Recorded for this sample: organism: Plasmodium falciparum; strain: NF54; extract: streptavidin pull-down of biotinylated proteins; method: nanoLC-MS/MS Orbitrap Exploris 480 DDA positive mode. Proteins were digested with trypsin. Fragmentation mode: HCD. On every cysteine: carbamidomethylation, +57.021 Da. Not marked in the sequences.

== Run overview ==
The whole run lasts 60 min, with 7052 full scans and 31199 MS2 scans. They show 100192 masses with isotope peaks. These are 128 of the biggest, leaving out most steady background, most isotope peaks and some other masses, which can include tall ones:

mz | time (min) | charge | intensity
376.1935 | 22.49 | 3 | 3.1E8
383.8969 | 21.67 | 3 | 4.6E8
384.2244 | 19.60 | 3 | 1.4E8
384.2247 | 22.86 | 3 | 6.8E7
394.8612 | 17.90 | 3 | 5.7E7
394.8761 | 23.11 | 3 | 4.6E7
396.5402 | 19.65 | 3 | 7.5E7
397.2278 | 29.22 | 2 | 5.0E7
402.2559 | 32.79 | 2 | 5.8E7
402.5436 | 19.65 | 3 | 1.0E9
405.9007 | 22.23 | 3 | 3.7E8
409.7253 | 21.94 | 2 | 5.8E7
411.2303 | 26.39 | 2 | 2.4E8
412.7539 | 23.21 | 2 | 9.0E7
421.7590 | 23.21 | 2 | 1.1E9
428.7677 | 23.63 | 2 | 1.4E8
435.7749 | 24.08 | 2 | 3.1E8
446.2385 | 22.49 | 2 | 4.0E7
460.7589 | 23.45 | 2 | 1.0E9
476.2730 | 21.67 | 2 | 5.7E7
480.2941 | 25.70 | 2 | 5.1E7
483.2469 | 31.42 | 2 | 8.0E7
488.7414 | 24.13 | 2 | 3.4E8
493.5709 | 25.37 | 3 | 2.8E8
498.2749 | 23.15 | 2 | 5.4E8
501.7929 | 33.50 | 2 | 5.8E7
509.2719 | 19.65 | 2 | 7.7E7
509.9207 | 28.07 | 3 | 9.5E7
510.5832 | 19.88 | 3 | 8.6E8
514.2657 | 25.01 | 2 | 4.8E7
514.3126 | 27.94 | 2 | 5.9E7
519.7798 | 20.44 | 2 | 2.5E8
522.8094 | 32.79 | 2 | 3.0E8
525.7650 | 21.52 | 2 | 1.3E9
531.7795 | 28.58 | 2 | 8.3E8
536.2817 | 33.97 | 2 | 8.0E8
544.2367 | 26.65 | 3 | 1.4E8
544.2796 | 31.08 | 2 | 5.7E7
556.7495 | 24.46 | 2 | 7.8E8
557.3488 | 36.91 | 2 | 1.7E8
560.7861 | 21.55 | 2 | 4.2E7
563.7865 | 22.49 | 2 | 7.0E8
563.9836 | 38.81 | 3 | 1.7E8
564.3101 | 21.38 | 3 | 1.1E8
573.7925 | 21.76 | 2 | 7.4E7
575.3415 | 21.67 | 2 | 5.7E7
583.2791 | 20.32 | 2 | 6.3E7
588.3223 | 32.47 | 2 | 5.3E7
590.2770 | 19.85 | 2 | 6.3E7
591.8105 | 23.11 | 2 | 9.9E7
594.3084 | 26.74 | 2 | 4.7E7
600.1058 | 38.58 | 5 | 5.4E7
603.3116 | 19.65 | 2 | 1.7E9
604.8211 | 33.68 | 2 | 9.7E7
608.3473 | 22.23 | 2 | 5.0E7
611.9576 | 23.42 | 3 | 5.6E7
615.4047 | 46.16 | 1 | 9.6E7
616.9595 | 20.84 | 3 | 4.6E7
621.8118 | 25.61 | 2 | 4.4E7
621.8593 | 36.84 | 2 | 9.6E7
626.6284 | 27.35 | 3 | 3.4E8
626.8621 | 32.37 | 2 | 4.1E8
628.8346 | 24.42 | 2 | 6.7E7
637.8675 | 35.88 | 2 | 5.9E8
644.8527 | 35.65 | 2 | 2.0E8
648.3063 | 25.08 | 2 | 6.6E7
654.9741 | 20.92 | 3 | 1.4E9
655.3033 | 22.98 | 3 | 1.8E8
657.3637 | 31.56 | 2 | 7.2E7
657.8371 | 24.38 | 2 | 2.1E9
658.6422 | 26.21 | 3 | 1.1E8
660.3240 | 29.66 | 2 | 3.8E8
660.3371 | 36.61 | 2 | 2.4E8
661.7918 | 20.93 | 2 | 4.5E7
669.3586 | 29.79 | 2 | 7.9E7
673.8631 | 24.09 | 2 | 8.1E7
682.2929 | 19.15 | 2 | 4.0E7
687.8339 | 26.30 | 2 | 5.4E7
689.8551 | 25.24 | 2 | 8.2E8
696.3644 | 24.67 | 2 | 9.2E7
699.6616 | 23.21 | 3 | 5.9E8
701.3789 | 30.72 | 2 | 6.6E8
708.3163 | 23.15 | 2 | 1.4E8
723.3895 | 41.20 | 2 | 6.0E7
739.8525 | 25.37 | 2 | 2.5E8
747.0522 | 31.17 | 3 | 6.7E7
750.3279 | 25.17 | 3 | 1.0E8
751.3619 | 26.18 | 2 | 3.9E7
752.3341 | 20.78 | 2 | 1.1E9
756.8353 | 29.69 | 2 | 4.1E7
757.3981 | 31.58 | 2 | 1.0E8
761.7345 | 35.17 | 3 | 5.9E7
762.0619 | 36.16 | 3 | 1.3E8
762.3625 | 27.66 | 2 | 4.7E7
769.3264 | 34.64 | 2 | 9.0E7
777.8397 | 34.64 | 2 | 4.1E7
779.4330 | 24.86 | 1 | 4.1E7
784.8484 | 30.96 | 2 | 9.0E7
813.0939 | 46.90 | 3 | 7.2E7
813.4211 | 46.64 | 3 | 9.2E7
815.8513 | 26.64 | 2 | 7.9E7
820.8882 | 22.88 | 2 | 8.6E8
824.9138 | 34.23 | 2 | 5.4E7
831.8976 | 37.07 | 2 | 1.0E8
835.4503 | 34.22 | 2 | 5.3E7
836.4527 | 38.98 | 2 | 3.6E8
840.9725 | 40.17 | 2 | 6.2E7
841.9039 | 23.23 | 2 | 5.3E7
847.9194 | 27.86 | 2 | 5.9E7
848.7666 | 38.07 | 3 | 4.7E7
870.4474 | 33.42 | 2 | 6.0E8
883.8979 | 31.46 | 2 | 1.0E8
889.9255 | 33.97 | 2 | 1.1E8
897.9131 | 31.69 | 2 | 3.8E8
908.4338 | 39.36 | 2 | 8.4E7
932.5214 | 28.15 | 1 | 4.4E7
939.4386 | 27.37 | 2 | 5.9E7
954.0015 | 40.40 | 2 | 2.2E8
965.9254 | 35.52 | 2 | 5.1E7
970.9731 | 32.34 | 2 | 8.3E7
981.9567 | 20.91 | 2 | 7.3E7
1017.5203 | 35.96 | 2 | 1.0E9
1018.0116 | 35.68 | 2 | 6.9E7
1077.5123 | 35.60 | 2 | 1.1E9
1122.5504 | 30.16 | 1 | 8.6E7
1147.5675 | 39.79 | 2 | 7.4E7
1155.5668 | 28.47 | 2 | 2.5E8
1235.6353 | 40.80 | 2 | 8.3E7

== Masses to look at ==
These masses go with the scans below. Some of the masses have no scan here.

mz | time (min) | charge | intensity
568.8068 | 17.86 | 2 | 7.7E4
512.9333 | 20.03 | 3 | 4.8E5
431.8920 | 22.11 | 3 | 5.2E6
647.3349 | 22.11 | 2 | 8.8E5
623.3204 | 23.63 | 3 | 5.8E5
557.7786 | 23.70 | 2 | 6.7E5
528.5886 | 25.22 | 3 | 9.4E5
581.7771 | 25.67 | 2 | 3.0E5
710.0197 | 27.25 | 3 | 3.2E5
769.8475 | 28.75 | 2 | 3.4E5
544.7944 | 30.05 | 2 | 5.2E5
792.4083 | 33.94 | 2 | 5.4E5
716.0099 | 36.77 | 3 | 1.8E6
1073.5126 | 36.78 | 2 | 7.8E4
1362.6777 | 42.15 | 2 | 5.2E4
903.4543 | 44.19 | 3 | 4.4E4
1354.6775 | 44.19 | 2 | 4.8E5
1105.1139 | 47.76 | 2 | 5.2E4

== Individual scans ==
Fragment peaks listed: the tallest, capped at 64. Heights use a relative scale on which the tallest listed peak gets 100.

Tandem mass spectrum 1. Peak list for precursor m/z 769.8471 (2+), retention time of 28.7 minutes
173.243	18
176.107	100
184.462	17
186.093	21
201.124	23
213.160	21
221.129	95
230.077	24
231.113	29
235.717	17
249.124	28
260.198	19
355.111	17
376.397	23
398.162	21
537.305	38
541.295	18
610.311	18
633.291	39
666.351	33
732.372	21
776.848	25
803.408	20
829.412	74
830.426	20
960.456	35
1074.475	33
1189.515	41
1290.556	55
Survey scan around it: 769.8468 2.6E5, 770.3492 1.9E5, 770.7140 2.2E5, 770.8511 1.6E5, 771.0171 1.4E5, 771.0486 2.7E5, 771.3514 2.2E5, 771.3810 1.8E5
Annotation:
260.20 y(2) +IK
537.31 y(4) +NY
666.35 y(5) +E
829.41 y(6) +Y
960.46 y(7) +M
1189.52 y(9) +DN
1290.56 y(10) +T
249.12 b(2) +FT
231.11 b(2)-H2O
221.13 a(2)
230.08 internal DN
Best hit: FTTDNMYENYIK (confidence 0.99)

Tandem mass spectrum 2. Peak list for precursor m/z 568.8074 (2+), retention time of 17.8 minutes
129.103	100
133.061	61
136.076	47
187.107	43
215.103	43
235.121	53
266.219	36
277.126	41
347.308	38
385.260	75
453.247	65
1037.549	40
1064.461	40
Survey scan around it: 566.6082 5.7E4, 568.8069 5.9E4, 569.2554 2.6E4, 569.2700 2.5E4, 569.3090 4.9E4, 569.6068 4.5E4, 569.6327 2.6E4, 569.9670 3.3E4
Annotation: none made
Best hit: none found

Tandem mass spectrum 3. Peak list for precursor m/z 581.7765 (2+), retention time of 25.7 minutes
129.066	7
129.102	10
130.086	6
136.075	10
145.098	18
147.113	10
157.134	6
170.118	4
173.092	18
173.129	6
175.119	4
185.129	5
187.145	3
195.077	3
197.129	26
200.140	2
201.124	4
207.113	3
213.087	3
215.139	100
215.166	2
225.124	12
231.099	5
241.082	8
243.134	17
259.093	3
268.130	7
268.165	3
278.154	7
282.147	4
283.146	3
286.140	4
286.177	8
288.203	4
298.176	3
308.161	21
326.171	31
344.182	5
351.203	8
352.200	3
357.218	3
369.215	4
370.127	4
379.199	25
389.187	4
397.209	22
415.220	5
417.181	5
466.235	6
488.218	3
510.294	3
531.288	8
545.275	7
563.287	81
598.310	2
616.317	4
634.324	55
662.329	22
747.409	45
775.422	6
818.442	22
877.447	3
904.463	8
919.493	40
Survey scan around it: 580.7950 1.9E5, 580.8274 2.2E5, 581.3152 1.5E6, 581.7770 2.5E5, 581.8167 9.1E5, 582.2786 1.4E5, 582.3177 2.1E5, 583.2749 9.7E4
Annotation:
175.12 y(1) +R
288.20 y(2) +L
531.29 y(4) +NE
662.33 y(5) +M
775.42 y(6) +I
904.46 y(7) +E
259.09 b(2) +EE
241.08 b(2)-H2O
370.13 b(3)-H2O
231.10 a(2)
Best hit: EEEIMNELR (confidence 0.90)

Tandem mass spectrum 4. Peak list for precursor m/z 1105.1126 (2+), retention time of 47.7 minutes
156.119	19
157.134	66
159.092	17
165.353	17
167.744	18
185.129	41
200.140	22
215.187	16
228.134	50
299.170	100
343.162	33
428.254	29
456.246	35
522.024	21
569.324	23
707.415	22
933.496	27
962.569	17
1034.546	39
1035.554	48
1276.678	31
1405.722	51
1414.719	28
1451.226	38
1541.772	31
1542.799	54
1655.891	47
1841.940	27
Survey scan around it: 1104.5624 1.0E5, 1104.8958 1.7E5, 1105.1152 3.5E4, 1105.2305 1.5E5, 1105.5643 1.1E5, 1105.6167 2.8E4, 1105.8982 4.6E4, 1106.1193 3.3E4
Annotation:
707.42 y(6)
962.57 y(9) +GVV
1414.72 y(13)
343.16 b(3) +LDN
456.25 b(4) +L
569.32 b(5) +I
1542.80 b(15)-NH3
1655.89 b(16)-NH3
428.25 a(4)
Best hit: LDNLILLSSYDGVVGLLNYK (confidence 0.90)

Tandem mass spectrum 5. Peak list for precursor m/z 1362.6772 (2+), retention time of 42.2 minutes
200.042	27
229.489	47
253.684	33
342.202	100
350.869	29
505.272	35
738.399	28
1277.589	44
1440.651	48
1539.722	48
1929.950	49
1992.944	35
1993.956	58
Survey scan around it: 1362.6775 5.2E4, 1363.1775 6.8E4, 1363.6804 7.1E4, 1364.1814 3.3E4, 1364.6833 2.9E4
Annotation:
1277.59 y(11)
1440.65 y(12) +Y
1539.72 y(13) +V
1992.94 y(17)
342.20 b(3) +LID
1993.96 y(17) 13C
Best hit: LIDIYNPENIVYGGWDINNM(ox)NLK (confidence 0.55); alternatively none of these (confidence 0.45)

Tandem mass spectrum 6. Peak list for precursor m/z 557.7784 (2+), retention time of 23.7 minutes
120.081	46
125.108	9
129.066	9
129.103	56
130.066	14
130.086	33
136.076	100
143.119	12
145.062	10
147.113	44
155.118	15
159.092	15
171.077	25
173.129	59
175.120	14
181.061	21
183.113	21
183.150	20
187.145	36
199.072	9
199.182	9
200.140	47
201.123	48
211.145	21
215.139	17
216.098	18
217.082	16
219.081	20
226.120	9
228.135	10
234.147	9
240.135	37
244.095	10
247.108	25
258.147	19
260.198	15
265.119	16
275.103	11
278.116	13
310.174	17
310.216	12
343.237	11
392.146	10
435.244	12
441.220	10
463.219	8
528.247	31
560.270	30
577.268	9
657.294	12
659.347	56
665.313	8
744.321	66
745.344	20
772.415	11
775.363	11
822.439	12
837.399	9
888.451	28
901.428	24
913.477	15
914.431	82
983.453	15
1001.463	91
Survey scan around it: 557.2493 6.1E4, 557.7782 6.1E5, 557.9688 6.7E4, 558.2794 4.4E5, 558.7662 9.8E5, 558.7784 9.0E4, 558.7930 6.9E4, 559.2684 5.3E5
Annotation:
147.11 y(1) +K
310.17 y(2) +Y
441.22 y(3) +M
528.25 y(4) +S
657.29 y(5) +E
744.32 y(6) +S
914.43 y(8) +GL
1001.46 y(9) +S
201.12 b(2) +LS
258.15 b(3) +G
129.10 y(1)-H2O
130.09 y(1)-NH3
983.45 y(9)-H2O
183.11 b(2)-H2O
240.14 b(3)-H2O
173.13 a(2)
145.06 internal SG
199.07 internal SE-H2O
217.08 internal SE
219.08 internal SM
136.08 immonium Y
Best hit: LSGLSESMYK (confidence 0.99)

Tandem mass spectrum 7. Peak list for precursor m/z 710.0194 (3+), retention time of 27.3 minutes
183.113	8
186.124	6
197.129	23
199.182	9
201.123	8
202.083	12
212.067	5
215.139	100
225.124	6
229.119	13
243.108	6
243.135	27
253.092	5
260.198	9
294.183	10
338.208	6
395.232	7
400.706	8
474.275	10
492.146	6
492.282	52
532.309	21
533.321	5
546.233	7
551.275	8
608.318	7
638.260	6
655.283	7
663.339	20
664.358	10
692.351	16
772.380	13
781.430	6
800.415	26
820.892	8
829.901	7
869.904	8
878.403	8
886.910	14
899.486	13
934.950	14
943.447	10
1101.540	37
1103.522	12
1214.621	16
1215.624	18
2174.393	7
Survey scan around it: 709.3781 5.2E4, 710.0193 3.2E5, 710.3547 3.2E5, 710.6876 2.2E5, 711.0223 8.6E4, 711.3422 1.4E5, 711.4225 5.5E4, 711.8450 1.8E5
Annotation:
260.20 y(2) +LK
532.31 y(5) +SGQ
663.34 y(6) +M
800.42 y(7) +H
400.71 y(7)^2
899.49 y(8) +V
1101.54 y(10) +SD
551.28 y(10)^2
1214.62 y(11) +L
772.38 y(14)^2 +SNQ
886.91 y(16)^2 +DN
943.45 y(17)^2 +L
243.14 b(2) +EI
820.89 y(15)-NH3^2
878.40 y(16)-NH3^2
934.95 y(17)-NH3^2
225.12 b(2)-H2O
338.21 b(3)-H2O
655.28 b(6)-NH3
215.14 a(2)
183.11 internal LS-H2O
201.12 internal LS
202.08 internal NS
229.12 internal LD
243.11 internal NQ
1215.62 y(11) 13C
Best hit: EILDNSNQLSDVHMSGQLK (confidence 0.99)

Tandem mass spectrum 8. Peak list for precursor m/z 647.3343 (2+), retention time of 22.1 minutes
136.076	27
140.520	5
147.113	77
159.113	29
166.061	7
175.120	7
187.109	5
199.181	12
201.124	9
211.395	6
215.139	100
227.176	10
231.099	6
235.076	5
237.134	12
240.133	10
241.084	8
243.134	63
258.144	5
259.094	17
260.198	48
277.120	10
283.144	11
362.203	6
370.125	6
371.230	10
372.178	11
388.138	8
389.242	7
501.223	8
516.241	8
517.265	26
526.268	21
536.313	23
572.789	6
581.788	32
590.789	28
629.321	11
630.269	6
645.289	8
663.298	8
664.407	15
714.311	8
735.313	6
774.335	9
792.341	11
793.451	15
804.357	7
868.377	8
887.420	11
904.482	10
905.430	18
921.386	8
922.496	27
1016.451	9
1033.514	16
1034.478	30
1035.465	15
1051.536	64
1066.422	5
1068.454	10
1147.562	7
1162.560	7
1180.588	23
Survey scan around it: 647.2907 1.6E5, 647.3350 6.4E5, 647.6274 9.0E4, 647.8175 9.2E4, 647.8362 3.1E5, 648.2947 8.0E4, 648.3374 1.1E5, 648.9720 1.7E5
Annotation:
147.11 y(1) +K
260.20 y(2) +I
389.24 y(3) +E
536.31 y(4) +F
664.41 y(5) +K
793.45 y(6) +E
922.50 y(7) +E
1051.54 y(8) +E
526.27 y(8)^2
1180.59 y(9) +E
590.79 y(9)^2
243.13 b(2) +LE
372.18 b(3) +E
501.22 b(4) +E
630.27 b(5) +E
905.43 b(7) +KF
1034.48 b(8) +E
1147.56 b(9) +I
371.23 y(3)-H2O
904.48 y(7)-H2O
1033.51 y(8)-H2O
517.27 y(8)-H2O^2
1162.56 y(9)-H2O
581.79 y(9)-H2O^2
887.42 b(7)-H2O
1016.45 b(8)-H2O
215.14 a(2)
231.10 internal EE-CO
241.08 internal EE-H2O
258.14 internal EK
259.09 internal EE
277.12 internal FE
370.13 internal EEE-H2O
388.14 internal EEE
Best hit: LEEEEKFEIK (confidence 0.99)

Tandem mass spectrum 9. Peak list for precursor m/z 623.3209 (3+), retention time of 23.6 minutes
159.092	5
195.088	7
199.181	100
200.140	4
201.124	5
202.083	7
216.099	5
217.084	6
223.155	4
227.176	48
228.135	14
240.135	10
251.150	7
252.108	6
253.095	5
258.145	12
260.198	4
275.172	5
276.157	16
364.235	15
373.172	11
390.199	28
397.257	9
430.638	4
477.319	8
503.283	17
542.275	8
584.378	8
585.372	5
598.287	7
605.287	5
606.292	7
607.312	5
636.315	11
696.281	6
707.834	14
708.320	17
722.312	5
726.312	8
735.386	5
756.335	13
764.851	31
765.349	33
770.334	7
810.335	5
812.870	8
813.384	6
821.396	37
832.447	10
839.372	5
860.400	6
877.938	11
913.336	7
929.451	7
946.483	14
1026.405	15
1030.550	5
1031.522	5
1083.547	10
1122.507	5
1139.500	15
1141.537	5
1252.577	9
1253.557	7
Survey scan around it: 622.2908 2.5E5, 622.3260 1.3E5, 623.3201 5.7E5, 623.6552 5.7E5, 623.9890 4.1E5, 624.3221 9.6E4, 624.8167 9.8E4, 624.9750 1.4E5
Annotation:
276.16 y(2) +EK
390.20 y(3) +N
503.28 y(4) +I
832.45 y(7) +SEI
946.48 y(8) +N
1083.55 y(9) +H
542.28 y(9)^2
707.83 y(12)^2 +SDE
764.85 y(13)^2 +N
821.40 y(14)^2 +I
877.94 y(15)^2 +L
227.18 b(2) +IL
1252.58 b(11)
258.15 y(2)-H2O
373.17 y(3)-NH3
929.45 y(8)-NH3
598.29 y(10)-NH3^2
756.34 y(13)-NH3^2
812.87 y(14)-NH3^2
199.18 a(2)
200.14 internal IN-CO
202.08 internal NS
217.08 internal SE
228.14 internal IN
252.11 internal HN
765.35 y(13)^2 13C
Best hit: ILINSDEHNSEIINEK (confidence 0.99)

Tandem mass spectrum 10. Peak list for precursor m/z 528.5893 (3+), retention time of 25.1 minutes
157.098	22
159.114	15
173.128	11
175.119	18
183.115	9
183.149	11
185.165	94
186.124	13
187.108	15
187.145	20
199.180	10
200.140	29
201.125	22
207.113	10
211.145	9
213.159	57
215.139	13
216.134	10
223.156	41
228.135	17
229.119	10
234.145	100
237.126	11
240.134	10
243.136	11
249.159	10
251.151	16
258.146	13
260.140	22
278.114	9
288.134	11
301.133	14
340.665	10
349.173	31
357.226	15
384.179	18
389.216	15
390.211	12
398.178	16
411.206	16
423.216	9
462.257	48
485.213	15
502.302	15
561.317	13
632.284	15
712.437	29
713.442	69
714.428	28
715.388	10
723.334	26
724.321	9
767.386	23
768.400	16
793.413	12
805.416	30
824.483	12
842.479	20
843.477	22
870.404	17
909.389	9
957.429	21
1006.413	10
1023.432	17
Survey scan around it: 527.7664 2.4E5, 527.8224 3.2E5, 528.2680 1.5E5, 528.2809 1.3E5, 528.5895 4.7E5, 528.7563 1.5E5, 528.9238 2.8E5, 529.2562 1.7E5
Annotation:
234.15 y(2) +SK
349.17 y(3) +D
462.26 y(4) +I
485.21 b(4)
632.28 b(5) +F
398.18 b(6)^2 +Y
909.39 b(7) +N
1023.43 b(8) +N
216.13 y(2)-H2O
1006.41 b(8)-NH3
157.10 a(2)
Best hit: SPYHFYNNVIDSK (confidence 0.99)

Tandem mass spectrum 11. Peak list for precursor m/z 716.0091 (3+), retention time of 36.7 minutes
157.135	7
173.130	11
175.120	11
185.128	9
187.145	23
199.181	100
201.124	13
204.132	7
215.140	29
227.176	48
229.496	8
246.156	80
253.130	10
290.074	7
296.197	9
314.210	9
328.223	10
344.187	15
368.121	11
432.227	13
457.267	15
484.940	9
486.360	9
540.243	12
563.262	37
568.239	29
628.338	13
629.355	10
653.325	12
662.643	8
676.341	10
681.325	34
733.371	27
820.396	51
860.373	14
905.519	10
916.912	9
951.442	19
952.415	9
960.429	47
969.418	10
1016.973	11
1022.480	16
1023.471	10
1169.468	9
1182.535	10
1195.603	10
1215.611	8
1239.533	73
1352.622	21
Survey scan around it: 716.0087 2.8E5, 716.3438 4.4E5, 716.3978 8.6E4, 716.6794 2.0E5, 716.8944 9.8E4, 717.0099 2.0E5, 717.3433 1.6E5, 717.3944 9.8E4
Annotation:
175.12 y(1) +R
246.16 y(2) +A
432.23 y(4) +AD
563.26 y(5) +M
676.34 y(6) +L
733.37 y(7) +G
820.40 y(8) +S
951.44 y(9) +M
1022.48 y(10) +A
1239.53 y(12) +GC
1352.62 y(13) +I
860.37 y(16)^2 +DDH
916.91 y(17)^2 +I
960.43 y(18)^2 +S
1016.97 y(19)^2 +L
227.18 b(2) +LL
314.21 b(3) +S
296.20 b(3)-H2O
199.18 a(2)
173.13 internal LS-CO
201.12 internal LS
368.12 internal DDH
Best hit: LLSIDDHIGCAMSGLMADAR (confidence 0.99)

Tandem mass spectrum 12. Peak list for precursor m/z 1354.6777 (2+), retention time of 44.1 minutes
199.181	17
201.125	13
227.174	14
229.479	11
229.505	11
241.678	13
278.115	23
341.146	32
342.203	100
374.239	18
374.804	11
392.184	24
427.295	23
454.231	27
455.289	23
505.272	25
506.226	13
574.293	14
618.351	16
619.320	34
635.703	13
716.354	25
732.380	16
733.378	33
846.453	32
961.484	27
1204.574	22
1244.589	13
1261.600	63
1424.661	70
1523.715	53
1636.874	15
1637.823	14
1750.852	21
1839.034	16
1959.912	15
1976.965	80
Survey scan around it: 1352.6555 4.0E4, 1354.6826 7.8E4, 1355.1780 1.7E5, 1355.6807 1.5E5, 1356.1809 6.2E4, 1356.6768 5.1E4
Annotation:
374.24 y(3) +NLK
505.27 y(4) +M
619.32 y(5) +N
733.38 y(6) +N
846.45 y(7) +I
961.48 y(8) +D
1204.57 y(10) +GW
1261.60 y(11) +G
1424.66 y(12) +Y
1523.72 y(13) +V
1750.85 y(15) +NI
1976.97 y(17) +PE
227.17 b(2) +LI
342.20 b(3) +D
455.29 b(4) +I
618.35 b(5) +Y
732.38 b(6) +N
716.35 y(6)-NH3
1244.59 y(11)-NH3
1959.91 y(17)-NH3
199.18 a(2)
278.12 internal YN
341.15 internal NPE
392.18 internal DIY
454.23 internal PENI
506.23 internal DIYN
Best hit: LIDIYNPENIVYGGWDINNMNLK (confidence 0.99)

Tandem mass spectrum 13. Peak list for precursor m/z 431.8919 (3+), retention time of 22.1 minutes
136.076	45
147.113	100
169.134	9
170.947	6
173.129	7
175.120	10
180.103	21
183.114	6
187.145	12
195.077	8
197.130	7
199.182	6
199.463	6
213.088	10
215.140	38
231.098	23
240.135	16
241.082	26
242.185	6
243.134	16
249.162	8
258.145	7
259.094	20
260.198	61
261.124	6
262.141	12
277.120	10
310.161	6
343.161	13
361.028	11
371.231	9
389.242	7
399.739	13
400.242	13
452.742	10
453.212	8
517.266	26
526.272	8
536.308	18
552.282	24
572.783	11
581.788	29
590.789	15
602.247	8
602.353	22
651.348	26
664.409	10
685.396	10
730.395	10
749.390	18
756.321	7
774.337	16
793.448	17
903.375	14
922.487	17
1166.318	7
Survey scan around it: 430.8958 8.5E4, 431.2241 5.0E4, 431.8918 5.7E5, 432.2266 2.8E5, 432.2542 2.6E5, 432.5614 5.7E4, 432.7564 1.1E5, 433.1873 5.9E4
The same neutral mass as scan 8, at another charge and at about the same time. Shared peaks include scan 8's y(2), y(3), y(4), y(5), y(6), y(7), y(8)^2 and y(9)^2.
Annotation:
147.11 y(1) +K
260.20 y(2) +I
389.24 y(3) +E
536.31 y(4) +F
664.41 y(5) +K
793.45 y(6) +E
922.49 y(7) +E
526.27 y(8)^2 +E
590.79 y(9)^2 +E
243.13 b(2) +LE
453.21 b(7)^2
242.19 y(2)-H2O
371.23 y(3)-H2O
452.74 y(7)-H2O^2
517.27 y(8)-H2O^2
581.79 y(9)-H2O^2
215.14 a(2)
231.10 internal EE-CO
240.14 internal EK-H2O
241.08 internal EE-H2O
258.15 internal EK
259.09 internal EE
277.12 internal FE
Best hit: LEEEEKFEIK (confidence 0.99)

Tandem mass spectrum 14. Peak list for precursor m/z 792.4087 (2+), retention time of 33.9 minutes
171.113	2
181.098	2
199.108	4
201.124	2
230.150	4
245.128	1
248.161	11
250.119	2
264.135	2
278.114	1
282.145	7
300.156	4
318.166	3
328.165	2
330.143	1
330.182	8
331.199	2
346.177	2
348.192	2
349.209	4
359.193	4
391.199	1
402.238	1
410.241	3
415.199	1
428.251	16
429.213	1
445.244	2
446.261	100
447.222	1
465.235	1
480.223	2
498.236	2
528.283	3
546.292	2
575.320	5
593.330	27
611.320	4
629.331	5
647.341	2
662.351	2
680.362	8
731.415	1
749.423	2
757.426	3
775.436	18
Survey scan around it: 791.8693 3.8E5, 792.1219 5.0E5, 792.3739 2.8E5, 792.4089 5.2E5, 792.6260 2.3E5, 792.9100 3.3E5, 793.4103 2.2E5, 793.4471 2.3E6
Annotation:
278.11 b(2) +NY
391.20 b(3) +L
250.12 a(2)
Best hit: NYLQLSFDTIQNK (confidence 0.60); alternatively none of these (confidence 0.40)

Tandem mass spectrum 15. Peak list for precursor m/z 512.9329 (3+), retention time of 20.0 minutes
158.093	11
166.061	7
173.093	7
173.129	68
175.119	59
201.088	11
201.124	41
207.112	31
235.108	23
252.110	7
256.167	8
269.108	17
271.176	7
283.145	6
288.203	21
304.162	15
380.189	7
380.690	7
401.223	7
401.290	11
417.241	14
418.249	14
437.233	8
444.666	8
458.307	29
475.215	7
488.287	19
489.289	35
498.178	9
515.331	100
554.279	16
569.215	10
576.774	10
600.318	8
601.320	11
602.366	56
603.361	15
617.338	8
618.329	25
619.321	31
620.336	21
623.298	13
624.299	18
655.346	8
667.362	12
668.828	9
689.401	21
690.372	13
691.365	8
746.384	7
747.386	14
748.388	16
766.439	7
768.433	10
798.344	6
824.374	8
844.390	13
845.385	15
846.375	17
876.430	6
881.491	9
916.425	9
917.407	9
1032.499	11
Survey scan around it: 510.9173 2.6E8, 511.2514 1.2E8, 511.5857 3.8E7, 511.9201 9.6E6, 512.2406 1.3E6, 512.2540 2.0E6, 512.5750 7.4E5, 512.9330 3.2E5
Annotation:
175.12 y(1) +R
304.16 y(2) +E
1032.50 y(9)
618.33 b(5)
158.09 y(1)-NH3
600.32 b(5)-H2O
601.32 b(5)-H2O 13C
Best hit: YNIINGKDISNER as its M+1 isotope (confidence 0.25); alternatively SLVNQNDVIHQNR (confidence 0.15); alternatively none of these (confidence 0.60)

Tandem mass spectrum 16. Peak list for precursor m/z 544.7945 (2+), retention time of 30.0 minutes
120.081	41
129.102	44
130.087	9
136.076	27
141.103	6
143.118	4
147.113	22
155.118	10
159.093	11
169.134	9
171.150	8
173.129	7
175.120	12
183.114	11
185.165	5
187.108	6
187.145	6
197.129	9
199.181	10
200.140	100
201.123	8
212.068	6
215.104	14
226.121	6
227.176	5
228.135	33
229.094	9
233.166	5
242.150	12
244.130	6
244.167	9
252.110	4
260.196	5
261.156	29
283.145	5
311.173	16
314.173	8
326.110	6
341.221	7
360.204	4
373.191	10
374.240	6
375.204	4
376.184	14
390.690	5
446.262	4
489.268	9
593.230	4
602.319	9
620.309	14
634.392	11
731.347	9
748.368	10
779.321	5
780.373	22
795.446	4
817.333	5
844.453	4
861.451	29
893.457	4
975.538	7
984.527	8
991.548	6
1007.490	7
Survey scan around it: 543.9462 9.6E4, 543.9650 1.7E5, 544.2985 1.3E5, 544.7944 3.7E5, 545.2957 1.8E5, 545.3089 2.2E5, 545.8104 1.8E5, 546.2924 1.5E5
Annotation:
147.11 y(1) +K
261.16 y(2) +N
376.18 y(3) +D
489.27 y(4) +I
620.31 y(5) +M
748.37 y(6) +Q
861.45 y(7) +I
228.14 b(2) +NI
341.22 b(3) +I
129.10 y(1)-H2O
130.09 y(1)-NH3
244.13 y(2)-NH3
731.35 y(6)-NH3
200.14 a(2)
373.19 internal IQM
Best hit: NIIQMIDNK (confidence 0.99)

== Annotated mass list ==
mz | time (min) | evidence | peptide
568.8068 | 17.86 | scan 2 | unknown
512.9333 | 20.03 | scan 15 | YNIINGKDISNER as its M+1 isotope (only a guess)
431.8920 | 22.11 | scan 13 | LEEEEKFEIK
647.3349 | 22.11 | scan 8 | LEEEEKFEIK
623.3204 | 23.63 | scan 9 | ILINSDEHNSEIINEK
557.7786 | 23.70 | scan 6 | LSGLSESMYK
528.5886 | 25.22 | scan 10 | SPYHFYNNVIDSK
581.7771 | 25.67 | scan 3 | EEEIMNELR
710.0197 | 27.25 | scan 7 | EILDNSNQLSDVHMSGQLK
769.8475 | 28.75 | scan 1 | FTTDNMYENYIK
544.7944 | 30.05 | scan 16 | NIIQMIDNK
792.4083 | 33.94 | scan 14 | NYLQLSFDTIQNK (uncertain)
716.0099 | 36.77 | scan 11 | LLSIDDHIGCAMSGLMADAR
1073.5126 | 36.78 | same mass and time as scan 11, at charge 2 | LLSIDDHIGCAMSGLMADAR
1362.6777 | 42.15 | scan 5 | LIDIYNPENIVYGGWDINNM(ox)NLK (uncertain)
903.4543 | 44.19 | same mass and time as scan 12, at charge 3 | LIDIYNPENIVYGGWDINNMNLK
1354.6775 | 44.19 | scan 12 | LIDIYNPENIVYGGWDINNMNLK
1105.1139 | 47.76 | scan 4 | LDNLILLSSYDGVVGLLNYK